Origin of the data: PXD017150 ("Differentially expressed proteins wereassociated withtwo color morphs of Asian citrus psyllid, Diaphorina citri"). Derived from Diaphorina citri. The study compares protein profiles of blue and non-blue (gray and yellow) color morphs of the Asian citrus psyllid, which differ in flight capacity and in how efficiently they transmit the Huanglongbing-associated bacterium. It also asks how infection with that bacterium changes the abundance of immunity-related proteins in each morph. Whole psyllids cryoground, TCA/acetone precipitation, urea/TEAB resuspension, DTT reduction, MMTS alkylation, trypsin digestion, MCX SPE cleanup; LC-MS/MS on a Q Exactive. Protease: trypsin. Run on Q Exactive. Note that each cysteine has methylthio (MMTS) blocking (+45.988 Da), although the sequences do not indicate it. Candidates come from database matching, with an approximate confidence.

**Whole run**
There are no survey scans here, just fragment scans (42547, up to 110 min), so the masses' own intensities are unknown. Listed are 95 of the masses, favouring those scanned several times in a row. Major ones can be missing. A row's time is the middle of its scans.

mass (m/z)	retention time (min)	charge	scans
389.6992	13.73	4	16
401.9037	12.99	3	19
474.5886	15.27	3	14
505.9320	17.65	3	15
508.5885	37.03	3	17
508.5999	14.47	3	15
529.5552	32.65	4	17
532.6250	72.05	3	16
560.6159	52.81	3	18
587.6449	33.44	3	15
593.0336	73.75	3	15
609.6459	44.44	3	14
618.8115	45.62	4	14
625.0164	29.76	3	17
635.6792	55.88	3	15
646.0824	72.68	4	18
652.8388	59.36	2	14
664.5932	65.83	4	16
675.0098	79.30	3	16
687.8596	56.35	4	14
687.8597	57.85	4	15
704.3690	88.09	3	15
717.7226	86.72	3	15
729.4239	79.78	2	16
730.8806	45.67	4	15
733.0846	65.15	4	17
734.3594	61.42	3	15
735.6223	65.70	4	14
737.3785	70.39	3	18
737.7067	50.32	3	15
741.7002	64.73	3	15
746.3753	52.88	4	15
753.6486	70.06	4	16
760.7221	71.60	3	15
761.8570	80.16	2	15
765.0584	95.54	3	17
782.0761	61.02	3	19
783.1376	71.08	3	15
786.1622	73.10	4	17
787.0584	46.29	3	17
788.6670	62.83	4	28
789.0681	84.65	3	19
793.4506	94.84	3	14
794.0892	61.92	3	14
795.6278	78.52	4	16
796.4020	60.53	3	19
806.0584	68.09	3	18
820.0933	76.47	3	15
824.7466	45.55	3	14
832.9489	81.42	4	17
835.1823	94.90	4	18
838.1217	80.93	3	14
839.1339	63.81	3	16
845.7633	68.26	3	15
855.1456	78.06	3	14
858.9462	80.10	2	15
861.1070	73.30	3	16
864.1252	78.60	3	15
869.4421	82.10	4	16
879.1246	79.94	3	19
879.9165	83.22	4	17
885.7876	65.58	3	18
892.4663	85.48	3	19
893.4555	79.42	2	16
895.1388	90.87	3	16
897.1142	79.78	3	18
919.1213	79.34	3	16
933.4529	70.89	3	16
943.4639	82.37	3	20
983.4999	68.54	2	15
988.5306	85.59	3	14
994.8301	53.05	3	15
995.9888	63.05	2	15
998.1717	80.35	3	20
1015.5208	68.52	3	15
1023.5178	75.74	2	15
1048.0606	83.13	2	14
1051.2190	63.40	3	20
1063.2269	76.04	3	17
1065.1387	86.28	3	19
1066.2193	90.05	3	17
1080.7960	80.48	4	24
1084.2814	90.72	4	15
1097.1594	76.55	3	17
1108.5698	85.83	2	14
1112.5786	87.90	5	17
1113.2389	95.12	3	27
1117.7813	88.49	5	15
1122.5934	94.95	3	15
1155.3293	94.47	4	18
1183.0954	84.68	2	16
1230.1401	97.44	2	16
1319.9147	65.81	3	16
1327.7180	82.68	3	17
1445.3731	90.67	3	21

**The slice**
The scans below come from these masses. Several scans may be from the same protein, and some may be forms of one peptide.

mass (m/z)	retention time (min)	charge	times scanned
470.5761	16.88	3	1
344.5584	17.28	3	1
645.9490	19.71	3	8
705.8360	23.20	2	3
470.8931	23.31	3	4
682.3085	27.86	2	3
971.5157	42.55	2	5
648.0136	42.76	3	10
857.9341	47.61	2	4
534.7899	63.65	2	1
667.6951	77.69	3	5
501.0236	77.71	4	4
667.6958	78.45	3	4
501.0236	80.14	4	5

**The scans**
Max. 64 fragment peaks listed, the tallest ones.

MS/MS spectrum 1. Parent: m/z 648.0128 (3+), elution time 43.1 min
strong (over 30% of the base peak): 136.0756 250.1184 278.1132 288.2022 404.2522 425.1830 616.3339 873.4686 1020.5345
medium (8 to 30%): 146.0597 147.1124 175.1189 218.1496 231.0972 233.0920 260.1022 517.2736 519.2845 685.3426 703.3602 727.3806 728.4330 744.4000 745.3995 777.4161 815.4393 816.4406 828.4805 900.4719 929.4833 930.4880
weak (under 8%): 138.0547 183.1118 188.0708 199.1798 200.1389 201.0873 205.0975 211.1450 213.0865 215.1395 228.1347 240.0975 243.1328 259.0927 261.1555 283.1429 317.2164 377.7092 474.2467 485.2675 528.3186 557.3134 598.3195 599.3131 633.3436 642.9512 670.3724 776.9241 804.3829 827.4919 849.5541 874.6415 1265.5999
Candidate: VKEAEITELNAQVNDLR - 99%
Ion assignments: 175.1189 is y1, 211.1450 is b2-NH3, 288.2022 is y2, 377.7092 is b7-NH3 2+, 517.2736 is y4, 598.3195 is y5-H2O, 599.3131 is y5-NH3, 616.3339 is y5, 670.3724 is b6, 727.3806 is y6-NH3, 744.4000 is y6, 815.4393 is y7, 900.4719 is b8, 929.4833 is y8

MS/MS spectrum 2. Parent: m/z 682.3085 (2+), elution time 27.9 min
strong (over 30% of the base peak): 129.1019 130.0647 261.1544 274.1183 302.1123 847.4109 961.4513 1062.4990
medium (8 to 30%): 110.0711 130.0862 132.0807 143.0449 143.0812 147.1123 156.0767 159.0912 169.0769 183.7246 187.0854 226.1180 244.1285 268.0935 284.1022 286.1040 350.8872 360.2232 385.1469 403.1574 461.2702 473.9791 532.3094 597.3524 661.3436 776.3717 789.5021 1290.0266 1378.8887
Candidate: DWTNADEATVNK - 99%
Ion assignments: 129.1019 is y1-H2O, 130.0862 is y1-NH3, 147.1123 is y1, 159.0912 is Imm-W, 244.1285 is y2-NH3, 261.1544 is y2, 274.1183 is a2, 284.1022 is b2-H2O, 302.1123 is b2, 360.2232 is y3, 385.1469 is b3-H2O, 403.1574 is b3, 461.2702 is y4, 532.3094 is y5, 661.3436 is y6, 776.3717 is y7, 847.4109 is y8, 961.4513 is y9, 1062.4990 is y10

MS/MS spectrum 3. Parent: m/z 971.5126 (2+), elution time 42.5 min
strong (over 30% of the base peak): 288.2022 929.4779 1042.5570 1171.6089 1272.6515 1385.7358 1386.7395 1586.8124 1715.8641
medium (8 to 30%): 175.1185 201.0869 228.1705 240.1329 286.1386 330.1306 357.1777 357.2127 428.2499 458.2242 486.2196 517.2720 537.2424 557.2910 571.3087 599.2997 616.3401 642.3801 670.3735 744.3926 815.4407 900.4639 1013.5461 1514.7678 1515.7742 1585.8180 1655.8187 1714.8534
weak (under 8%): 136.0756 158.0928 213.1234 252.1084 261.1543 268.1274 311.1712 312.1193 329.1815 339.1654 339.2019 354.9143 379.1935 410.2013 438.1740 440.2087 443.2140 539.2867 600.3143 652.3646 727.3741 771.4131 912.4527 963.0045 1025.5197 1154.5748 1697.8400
Same neutral mass as scan 1, at another charge. Recurring here: scan 1's b8, y1, y2, y4, y5, y6, y7 and y8.
Candidate: VKEAEITELNAQVNDLR - 99%
Ion assignments: 158.0928 is y1-NH3, 175.1185 is y1, 201.0869 is internal-EA, 228.1705 is b2, 288.2022 is y2, 311.1712 is internal-KEA-H2O, 312.1193 is internal-EAE-H2O, 329.1815 is internal-KEA, 330.1306 is internal-EAE, 339.1654 is internal-ELN-H2O, 339.2019 is b3-H2O, 357.1777 is internal-ELN, 357.2127 is b3, 428.2499 is b4, 443.2140 is internal-EAEI, 458.2242 is internal-KEAE, 517.2720 is y4, 539.2867 is b5-H2O, 557.2910 is b5, 616.3401 is y5, 642.3801 is a6, 652.3646 is b6-H2O, 670.3735 is b6, 727.3741 is y6-NH3, 744.3926 is y6, 815.4407 is y7, 900.4639 is b8, 912.4527 is y8-NH3, 929.4779 is y8, 963.0045 is prec-NH3 2+, 1013.5461 is b9, 1042.5570 is y9, 1154.5748 is y10-NH3, 1171.6089 is y10, 1272.6515 is y11, 1385.7358 is y12, 1386.7395 is y12 13C, 1514.7678 is y13, 1515.7742 is y13 13C, 1585.8180 is y14, 1586.8124 is y14 13C, 1697.8400 is y15-NH3, 1714.8534 is y15, 1715.8641 is y15 13C

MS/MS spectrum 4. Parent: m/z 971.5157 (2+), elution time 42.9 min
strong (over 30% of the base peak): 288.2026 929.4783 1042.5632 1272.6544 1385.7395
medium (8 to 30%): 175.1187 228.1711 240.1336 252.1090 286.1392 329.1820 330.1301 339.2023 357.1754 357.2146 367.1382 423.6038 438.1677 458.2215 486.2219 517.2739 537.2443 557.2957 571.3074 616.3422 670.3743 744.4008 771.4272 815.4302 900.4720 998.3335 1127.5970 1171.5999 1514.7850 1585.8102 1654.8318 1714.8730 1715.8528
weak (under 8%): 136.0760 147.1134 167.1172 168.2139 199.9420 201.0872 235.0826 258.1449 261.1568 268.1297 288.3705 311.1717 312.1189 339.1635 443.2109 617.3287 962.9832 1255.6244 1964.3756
Same neutral mass as scan 1, in a different charge state and at about the same time. The peaks in common include scan 1's b8, y1, y2, y4, y5, y6, y7 and y8.
Candidate: VKEAEITELNAQVNDLR - 99%
Ion assignments: 175.1187 is y1, 201.0872 is internal-EA, 228.1711 is b2, 240.1336 is internal-KE-H2O, 258.1449 is internal-KE, 288.2026 is y2, 311.1717 is internal-KEA-H2O, 312.1189 is internal-EAE-H2O, 329.1820 is internal-KEA, 330.1301 is internal-EAE, 339.2023 is b3-H2O, 357.1754 is internal-ELN, 357.2146 is b3, 443.2109 is internal-EAEI, 458.2215 is internal-KEAE, 517.2739 is y4, 557.2957 is b5, 616.3422 is y5, 670.3743 is b6, 744.4008 is y6, 771.4272 is b7, 815.4302 is y7, 900.4720 is b8, 929.4783 is y8, 1042.5632 is y9, 1127.5970 is b10, 1171.5999 is y10, 1255.6244 is y11-NH3, 1272.6544 is y11, 1385.7395 is y12, 1514.7850 is y13, 1585.8102 is y14, 1654.8318 is b15, 1714.8730 is y15

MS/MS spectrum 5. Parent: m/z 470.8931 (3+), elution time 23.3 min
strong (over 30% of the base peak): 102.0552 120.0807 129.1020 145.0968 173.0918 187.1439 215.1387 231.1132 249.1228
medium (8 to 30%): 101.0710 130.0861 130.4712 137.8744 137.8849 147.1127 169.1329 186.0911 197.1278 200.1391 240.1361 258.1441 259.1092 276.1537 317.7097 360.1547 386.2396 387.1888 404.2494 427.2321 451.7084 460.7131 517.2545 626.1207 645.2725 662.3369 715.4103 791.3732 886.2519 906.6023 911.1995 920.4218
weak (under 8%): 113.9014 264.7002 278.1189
Candidate: EFTLEEEEKEK - 99%
Ion assignments: 102.0552 is a1, 120.0807 is Imm-F, 129.1020 is y1-H2O, 130.0861 is y1-NH3, 147.1127 is y1, 187.1439 is internal-TL-CO, 197.1278 is internal-TL-H2O, 215.1387 is internal-TL, 249.1228 is a2, 258.1441 is y2-H2O, 259.1092 is b2-H2O, 276.1537 is y2, 360.1547 is b3-H2O, 386.2396 is y3-H2O, 387.1888 is y6-H2O 2+, 404.2494 is y3, 451.7084 is y7-H2O 2+, 460.7131 is y7 2+, 517.2545 is y8 2+, 662.3369 is y5, 791.3732 is y6, 920.4218 is y7

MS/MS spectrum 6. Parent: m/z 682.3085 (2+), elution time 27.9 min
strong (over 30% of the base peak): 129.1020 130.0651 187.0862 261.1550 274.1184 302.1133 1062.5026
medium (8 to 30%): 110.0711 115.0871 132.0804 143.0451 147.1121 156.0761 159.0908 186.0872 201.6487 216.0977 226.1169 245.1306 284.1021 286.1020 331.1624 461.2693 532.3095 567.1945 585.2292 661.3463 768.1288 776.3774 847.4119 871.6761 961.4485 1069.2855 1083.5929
Same precursor as scan 2 and at about the same time. Recurring here: that scan's y2, y4, y5, y6, y7, y8, y9 and y10.
Candidate: DWTNADEATVNK - 99%
Ion assignments: 129.1020 is y1-H2O, 147.1121 is y1, 159.0908 is Imm-W, 186.0872 is internal-NA, 216.0977 is internal-TN, 261.1550 is y2, 274.1184 is a2, 284.1021 is b2-H2O, 302.1133 is b2, 461.2693 is y4, 532.3095 is y5, 661.3463 is y6, 776.3774 is y7, 847.4119 is y8, 961.4485 is y9, 1062.5026 is y10

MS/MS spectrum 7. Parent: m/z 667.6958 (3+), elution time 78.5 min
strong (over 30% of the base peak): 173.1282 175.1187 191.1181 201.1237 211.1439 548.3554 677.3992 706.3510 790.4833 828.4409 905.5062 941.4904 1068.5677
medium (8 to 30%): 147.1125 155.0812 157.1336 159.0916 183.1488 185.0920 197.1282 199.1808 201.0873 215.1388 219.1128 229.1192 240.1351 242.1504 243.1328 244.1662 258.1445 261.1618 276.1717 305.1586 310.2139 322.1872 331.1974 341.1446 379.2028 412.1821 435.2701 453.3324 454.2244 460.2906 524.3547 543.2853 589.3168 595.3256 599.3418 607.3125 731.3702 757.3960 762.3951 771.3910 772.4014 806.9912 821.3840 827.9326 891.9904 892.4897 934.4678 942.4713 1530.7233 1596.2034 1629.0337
Candidate: AFKLESEKYDLEIIFR - 99%
Ion assignments: 175.1187 is y1, 191.1181 is a2, 219.1128 is b2, 305.1586 is y2-NH3, 322.1872 is y2, 435.2701 is y3, 460.2906 is b4, 548.3554 is y4, 677.3992 is y5, 762.3951 is y12-H2O 2+, 771.3910 is y12 2+, 790.4833 is y6, 827.9326 is y13 2+, 828.4409 is y13 2+ 13C, 891.9904 is y14 2+, 892.4897 is y14 2+ 13C, 905.5062 is y7, 1068.5677 is y8

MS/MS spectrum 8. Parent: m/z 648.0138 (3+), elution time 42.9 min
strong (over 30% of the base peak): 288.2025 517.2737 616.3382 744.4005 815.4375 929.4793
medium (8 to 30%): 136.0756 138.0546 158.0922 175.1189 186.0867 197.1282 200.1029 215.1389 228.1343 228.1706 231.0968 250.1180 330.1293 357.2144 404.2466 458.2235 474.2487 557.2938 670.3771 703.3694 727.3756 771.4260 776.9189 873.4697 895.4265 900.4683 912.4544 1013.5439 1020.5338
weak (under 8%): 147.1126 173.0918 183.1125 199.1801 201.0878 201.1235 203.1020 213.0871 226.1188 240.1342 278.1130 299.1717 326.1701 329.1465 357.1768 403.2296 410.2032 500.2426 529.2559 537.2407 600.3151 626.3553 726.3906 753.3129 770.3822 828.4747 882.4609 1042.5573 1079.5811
The same neutral mass as scan 4, at another charge and at about the same time. Shared peaks include that scan's y1, y2, y4, y5, y6, y7, y8 and y9.
Candidate: VKEAEITELNAQVNDLR - 99%
Ion assignments: 158.0922 is y1-NH3, 173.0918 is internal-EA-CO, 175.1189 is y1, 186.0867 is internal-NA, 197.1282 is internal-IT-H2O, 200.1029 is internal-AQ, 201.0878 is internal-EA, 203.1020 is internal-TE-CO, 213.0871 is internal-TE-H2O, 215.1389 is internal-IT, 228.1343 is internal-LN, 228.1706 is b2, 231.0968 is internal-TE, 288.2025 is y2, 299.1717 is internal-LNA, 329.1465 is internal-VND, 330.1293 is internal-EAE, 357.1768 is internal-ELN, 357.2144 is b3, 403.2296 is y3, 458.2235 is internal-KEAE, 500.2426 is y4-NH3, 517.2737 is y4, 557.2938 is b5, 616.3382 is y5, 670.3771 is b6, 726.3906 is y6-H2O, 727.3756 is y6-NH3, 744.4005 is y6, 771.4260 is b7, 815.4375 is y7, 882.4609 is b8-H2O, 900.4683 is b8, 912.4544 is y8-NH3, 929.4793 is y8, 1013.5439 is b9, 1042.5573 is y9

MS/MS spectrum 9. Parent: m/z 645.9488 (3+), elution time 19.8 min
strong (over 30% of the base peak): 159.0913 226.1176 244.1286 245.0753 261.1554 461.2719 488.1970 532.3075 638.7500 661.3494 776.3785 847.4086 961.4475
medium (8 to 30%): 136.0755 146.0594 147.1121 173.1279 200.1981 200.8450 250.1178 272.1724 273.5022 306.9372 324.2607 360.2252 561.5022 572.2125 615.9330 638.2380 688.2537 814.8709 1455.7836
Compared with scan 2, the neutral mass is about 572.22 Da heavier. Shared peaks include scan 2's y2, y3, y4, y5, y6, y7, y8 and y9.
Candidate: CGTHKDWTNADEATVNK - 99%
Ion assignments: 147.1121 is y1, 159.0913 is Imm-W, 244.1286 is y2-NH3, 245.0753 is internal-DE, 261.1554 is y2, 360.2252 is y3, 461.2719 is y4, 488.1970 is b8 2+, 532.3075 is y5, 572.2125 is b10-NH3 2+, 638.2380 is b11 2+, 661.3494 is y6, 688.2537 is b6, 776.3785 is y7, 814.8709 is y14 2+, 847.4086 is y8, 961.4475 is y9

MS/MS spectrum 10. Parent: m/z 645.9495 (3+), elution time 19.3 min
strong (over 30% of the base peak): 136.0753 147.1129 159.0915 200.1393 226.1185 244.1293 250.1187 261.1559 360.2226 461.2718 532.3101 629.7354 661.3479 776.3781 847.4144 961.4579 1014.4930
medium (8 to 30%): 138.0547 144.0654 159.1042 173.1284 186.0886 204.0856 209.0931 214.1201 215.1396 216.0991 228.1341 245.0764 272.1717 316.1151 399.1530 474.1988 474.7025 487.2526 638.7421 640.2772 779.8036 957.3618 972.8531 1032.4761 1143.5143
The same precursor as scan 9. The peaks in common include scan 9's y2, y3, y4, y5, y6, y7, y8 and y9.
Candidate: CGTHKDWTNADEATVNK - 99%
Ion assignments: 147.1129 is y1, 159.0915 is Imm-W, 186.0886 is internal-NA, 214.1201 is internal-VN, 216.0991 is internal-TN, 244.1293 is y2-NH3, 245.0764 is internal-DE, 261.1559 is y2, 316.1151 is internal-ADE, 360.2226 is y3, 461.2718 is y4, 532.3101 is y5, 629.7354 is b11-NH3 2+, 640.2772 is prec-NH3 3+, 661.3479 is y6, 776.3781 is y7, 779.8036 is b14-H2O 2+, 847.4144 is y8, 957.3618 is b8-H2O, 961.4579 is y9

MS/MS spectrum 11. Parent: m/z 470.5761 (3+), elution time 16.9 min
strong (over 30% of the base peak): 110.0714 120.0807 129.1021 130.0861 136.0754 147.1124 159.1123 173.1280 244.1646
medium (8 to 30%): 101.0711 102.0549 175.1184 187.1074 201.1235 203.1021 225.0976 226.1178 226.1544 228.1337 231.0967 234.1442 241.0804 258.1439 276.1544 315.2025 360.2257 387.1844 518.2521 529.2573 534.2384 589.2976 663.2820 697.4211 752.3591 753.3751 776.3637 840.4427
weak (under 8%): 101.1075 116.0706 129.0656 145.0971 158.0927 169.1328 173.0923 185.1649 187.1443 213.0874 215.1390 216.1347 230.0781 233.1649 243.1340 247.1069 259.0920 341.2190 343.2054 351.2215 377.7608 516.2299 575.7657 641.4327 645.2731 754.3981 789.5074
Candidate: KKEFTLEEEEK - 99%
Ion assignments: 101.1075 is a1, 102.0549 is Imm-E, 120.0807 is Imm-F, 129.1021 is b2 2+, 130.0861 is y1-NH3, 147.1124 is y1, 203.1021 is y3 2+, 258.1439 is y2-H2O, 276.1544 is y2, 387.1844 is y3-H2O, 516.2299 is y4-H2O, 534.2384 is y4, 645.2731 is y5-H2O, 663.2820 is y5, 776.3637 is y6

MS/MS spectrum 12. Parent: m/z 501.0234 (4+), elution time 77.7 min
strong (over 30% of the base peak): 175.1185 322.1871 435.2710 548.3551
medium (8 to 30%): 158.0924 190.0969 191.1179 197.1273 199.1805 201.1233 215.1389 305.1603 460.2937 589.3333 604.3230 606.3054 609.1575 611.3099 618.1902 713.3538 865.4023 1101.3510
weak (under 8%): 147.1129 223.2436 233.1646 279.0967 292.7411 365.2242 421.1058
Same neutral mass as scan 7, at another charge. Shared peaks include scan 7's b4, y1, y2, y3 and y4.
Candidate: AFKLESEKYDLEIIFR - 90%
Ion assignments: 158.0924 is y1-NH3, 175.1185 is y1, 191.1179 is a2, 279.0967 is internal-YD, 305.1603 is y2-NH3, 322.1871 is y2, 435.2710 is y3, 460.2937 is b4, 548.3551 is y4, 589.3333 is b5, 606.3054 is b10 2+

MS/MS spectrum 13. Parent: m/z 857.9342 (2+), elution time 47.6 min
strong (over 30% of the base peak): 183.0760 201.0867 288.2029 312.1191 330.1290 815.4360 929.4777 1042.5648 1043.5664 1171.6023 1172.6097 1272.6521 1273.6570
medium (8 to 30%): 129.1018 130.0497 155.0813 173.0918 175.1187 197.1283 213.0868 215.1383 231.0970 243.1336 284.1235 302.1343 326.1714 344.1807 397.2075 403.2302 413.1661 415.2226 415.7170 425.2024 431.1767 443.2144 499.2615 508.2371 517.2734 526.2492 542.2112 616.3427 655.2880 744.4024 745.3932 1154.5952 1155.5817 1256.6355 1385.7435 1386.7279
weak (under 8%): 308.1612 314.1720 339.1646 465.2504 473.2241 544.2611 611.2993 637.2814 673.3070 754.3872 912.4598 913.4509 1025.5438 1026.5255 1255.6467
Relative to scan 3, the neutral mass is about 227.16 Da lighter. The peaks in common include scan 3's y5, y6, y7, y8, y9, y10, y11 and y12. Shifted by that mass: that scan's b4 to 201.0867 (b2 here), b5 to 330.1290 (b3 here), b6 to 443.2144 (b4 here), b8 to 673.3070 (b6 here).
Candidate: EAEITELNAQVNDLR - 99%
Ion assignments: 173.0918 is a2, 175.1187 is y1, 183.0760 is b2-H2O, 197.1283 is internal-IT-H2O, 201.0867 is b2, 213.0868 is internal-TE-H2O, 215.1383 is internal-IT, 231.0970 is internal-TE, 243.1336 is internal-EI, 288.2029 is y2, 302.1343 is a3, 312.1191 is b3-H2O, 314.1720 is internal-AEI, 326.1714 is internal-EIT-H2O, 330.1290 is b3, 344.1807 is internal-EIT, 403.2302 is y3, 425.2024 is b4-H2O, 443.2144 is b4, 473.2241 is internal-EITE, 499.2615 is y4-H2O, 517.2734 is y4, 526.2492 is b5-H2O, 544.2611 is b5, 616.3427 is y5, 655.2880 is b6-H2O, 673.3070 is b6, 744.4024 is y6, 815.4360 is y7, 912.4598 is y8-NH3, 929.4777 is y8, 1025.5438 is y9-NH3, 1042.5648 is y9, 1043.5664 is y9 13C, 1171.6023 is y10, 1172.6097 is y10 13C, 1272.6521 is y11, 1273.6570 is y11 13C, 1385.7435 is y12

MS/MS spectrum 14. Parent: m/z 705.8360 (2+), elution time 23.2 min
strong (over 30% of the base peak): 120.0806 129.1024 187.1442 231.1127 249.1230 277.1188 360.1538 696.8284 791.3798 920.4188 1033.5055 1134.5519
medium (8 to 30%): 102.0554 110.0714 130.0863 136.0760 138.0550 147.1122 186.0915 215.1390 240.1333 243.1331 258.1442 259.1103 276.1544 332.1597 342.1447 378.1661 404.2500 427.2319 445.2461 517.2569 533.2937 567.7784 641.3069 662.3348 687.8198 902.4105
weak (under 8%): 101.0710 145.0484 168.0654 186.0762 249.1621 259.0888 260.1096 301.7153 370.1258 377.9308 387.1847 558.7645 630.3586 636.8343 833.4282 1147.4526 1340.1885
Same neutral mass as scan 5, in a different charge state and at about the same time. The peaks in common include that scan's y1, y2, y3, y5, y6, y7 and y8 2+.
Candidate: EFTLEEEEKEK - 99%
Ion assignments: 102.0554 is a1, 120.0806 is Imm-F, 129.1024 is y1-H2O, 130.0863 is y1-NH3, 147.1122 is y1, 187.1442 is internal-TL-CO, 215.1390 is internal-TL, 243.1331 is internal-LE, 249.1230 is a2, 258.1442 is y2-H2O, 259.1103 is b2-H2O, 276.1544 is y2, 277.1188 is b2, 360.1538 is b3-H2O, 378.1661 is b3, 387.1847 is y6-H2O 2+, 404.2500 is y3, 517.2569 is y8 2+, 533.2937 is y4, 567.7784 is y9 2+, 641.3069 is y10 2+, 662.3348 is y5, 696.8284 is prec-H2O 2+, 791.3798 is y6, 902.4105 is y7-H2O, 920.4188 is y7, 1033.5055 is y8, 1134.5519 is y9

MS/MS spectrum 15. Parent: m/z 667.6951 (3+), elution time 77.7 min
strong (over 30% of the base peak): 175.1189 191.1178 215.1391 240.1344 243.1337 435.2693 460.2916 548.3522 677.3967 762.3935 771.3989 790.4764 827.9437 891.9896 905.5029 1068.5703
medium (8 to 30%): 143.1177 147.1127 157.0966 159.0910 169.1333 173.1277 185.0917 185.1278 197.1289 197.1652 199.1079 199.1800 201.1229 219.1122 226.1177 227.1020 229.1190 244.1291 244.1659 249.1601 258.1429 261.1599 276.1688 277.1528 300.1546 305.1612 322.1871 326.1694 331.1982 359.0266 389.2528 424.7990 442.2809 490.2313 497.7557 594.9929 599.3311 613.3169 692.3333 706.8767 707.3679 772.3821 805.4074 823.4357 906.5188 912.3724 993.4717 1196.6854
The same neutral mass as scan 12, at another charge and at about the same time. The peaks in common include scan 12's b4, y1, y2, y3 and y4.
Candidate: AFKLESEKYDLEIIFR - 99%
Ion assignments: 175.1189 is y1, 191.1178 is a2, 201.1229 is internal-DL-CO, 215.1391 is internal-LE-CO, 219.1122 is b2, 229.1190 is internal-DL, 240.1344 is internal-EK-H2O, 243.1337 is internal-LE, 258.1429 is internal-EK, 261.1599 is internal-IF, 276.1688 is internal-FK, 305.1612 is y2-NH3, 322.1871 is y2, 389.2528 is internal-FKL, 435.2693 is y3, 442.2809 is b4-H2O, 460.2916 is b4, 548.3522 is y4, 594.9929 is y14 3+, 677.3967 is y5, 706.8767 is y11 2+, 762.3935 is y12-H2O 2+, 771.3989 is y12 2+, 790.4764 is y6, 805.4074 is b7, 827.9437 is y13 2+, 891.9896 is y14 2+, 905.5029 is y7, 1068.5703 is y8, 1196.6854 is y9

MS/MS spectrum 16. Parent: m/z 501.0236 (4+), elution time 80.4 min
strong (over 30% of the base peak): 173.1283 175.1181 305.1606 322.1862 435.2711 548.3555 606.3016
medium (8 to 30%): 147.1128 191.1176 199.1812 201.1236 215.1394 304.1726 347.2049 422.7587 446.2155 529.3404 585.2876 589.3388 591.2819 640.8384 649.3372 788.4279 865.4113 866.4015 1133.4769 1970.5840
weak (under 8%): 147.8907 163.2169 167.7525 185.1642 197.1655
Same neutral mass as scan 7, at another charge, but 2 min later. Recurring here: scan 7's y1, y2, y3 and y4.
Candidate: AFKLESEKYDLEIIFR - 90%
Ion assignments: 175.1181 is y1, 191.1176 is a2, 305.1606 is y2-NH3, 322.1862 is y2, 347.2049 is b3, 435.2711 is y3, 548.3555 is y4, 589.3388 is b5, 606.3016 is b10 2+

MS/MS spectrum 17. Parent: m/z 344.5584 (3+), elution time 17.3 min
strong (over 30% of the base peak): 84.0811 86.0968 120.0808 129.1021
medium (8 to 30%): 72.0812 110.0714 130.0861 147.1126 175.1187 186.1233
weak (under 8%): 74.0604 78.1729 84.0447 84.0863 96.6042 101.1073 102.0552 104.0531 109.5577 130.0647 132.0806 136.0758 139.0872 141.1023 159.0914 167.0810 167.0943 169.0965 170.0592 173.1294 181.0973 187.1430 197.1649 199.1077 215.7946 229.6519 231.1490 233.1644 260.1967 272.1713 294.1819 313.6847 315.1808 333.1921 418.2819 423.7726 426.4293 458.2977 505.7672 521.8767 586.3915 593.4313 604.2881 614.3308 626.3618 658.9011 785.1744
Candidate: GKFIKPTLK - 99%
Ion assignments: 74.0604 is y1 2+, 84.0811 is Imm-K-NH3, 86.0968 is Imm-L/I, 101.1073 is Imm-K, 120.0808 is Imm-F, 129.1021 is y1-H2O, 130.0861 is y1-NH3, 147.1126 is y1, 169.0965 is b2-NH3, 186.1233 is b2, 229.6519 is y4 2+, 260.1967 is y2, 315.1808 is b3-H2O, 333.1921 is b3, 423.7726 is y7 2+, 458.2977 is y4, 586.3915 is y5

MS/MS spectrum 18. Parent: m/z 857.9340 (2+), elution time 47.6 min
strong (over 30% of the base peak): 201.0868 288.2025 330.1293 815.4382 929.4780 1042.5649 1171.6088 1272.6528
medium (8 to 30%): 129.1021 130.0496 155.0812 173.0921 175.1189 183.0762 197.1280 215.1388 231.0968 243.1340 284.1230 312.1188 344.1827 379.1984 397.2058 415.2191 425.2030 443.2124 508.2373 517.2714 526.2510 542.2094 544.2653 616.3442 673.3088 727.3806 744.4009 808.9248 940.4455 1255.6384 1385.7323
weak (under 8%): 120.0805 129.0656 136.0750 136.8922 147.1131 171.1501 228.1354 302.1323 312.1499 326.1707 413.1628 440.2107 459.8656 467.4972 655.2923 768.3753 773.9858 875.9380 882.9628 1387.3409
The same precursor as scan 13 and at about the same time. Shared peaks include that scan's y5, y6, y7, y8, y9, y10, y11 and y12.
Candidate: EAEITELNAQVNDLR - 99%
Ion assignments: 173.0921 is a2, 175.1189 is y1, 183.0762 is b2-H2O, 197.1280 is internal-IT-H2O, 201.0868 is b2, 215.1388 is internal-IT, 228.1354 is internal-LN, 231.0968 is internal-TE, 243.1340 is internal-EI, 288.2025 is y2, 302.1323 is a3, 312.1188 is b3-H2O, 326.1707 is internal-EIT-H2O, 330.1293 is b3, 344.1827 is internal-EIT, 415.2191 is a4, 425.2030 is b4-H2O, 443.2124 is b4, 517.2714 is y4, 526.2510 is b5-H2O, 544.2653 is b5, 616.3442 is y5, 655.2923 is b6-H2O, 673.3088 is b6, 727.3806 is y6-NH3, 744.4009 is y6, 768.3753 is b7-H2O, 815.4382 is y7, 929.4780 is y8, 1042.5649 is y9, 1171.6088 is y10, 1255.6384 is y11-NH3, 1272.6528 is y11, 1385.7323 is y12

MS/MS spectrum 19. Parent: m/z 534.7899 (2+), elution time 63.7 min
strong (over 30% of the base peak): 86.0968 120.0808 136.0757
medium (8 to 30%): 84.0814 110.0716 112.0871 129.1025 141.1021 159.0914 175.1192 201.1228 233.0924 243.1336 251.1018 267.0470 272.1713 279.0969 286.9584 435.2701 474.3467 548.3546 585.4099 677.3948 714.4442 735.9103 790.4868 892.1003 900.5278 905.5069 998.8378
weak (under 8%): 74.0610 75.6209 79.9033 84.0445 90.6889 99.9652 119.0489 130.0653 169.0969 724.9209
Relative to scan 15, this peptide measures about 932.50 Da lighter. Shared peaks include scan 15's y1, y3, y4, y5, y6 and y7.
Candidate: YDLEIIFR - 99%
Ion assignments: 84.0445 is Imm-E-H2O, 86.0968 is Imm-L/I, 112.0871 is Imm-R-NH3, 120.0808 is Imm-F, 136.0757 is Imm-Y, 175.1192 is y1, 243.1336 is internal-LE, 251.1018 is a2, 279.0969 is b2, 435.2701 is y3, 548.3546 is y4, 677.3948 is y5, 790.4868 is y6, 905.5069 is y7

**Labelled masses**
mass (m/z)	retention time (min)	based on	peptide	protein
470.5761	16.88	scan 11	KKEFTLEEEEK	Troponin I (Q0PXW0)
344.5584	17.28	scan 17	GKFIKPTLK	Troponin I (Q0PXW0)
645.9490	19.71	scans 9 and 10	CGTHKDWTNADEATVNK	Troponin I (Q0PXW0)
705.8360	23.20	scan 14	EFTLEEEEKEK	Troponin I (Q0PXW0)
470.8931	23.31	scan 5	EFTLEEEEKEK	Troponin I (Q0PXW0)
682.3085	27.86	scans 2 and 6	DWTNADEATVNK	Troponin I (Q0PXW0)
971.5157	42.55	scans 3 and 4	VKEAEITELNAQVNDLR	Troponin I (Q0PXW0)
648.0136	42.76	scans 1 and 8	VKEAEITELNAQVNDLR	Troponin I (Q0PXW0)
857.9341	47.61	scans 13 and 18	EAEITELNAQVNDLR	Troponin I (Q0PXW0)
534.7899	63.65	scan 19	YDLEIIFR	Troponin I (Q0PXW0)
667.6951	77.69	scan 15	AFKLESEKYDLEIIFR	Troponin I (Q0PXW0)
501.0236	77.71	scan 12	AFKLESEKYDLEIIFR	Troponin I (Q0PXW0)
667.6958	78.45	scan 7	AFKLESEKYDLEIIFR	Troponin I (Q0PXW0)
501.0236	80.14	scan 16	AFKLESEKYDLEIIFR	Troponin I (Q0PXW0)

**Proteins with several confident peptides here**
- Scans 1, 2, 3, 4, 5, 6, 7, 8, 9, 10, 11, 12, 13, 14, 15, 16, 17, 18 and 19: 9 peptides of Troponin I (LOC103522353, Q0PXW0). These scans cover residues 78-94, 103-144 and 174-186 of its 203 residues.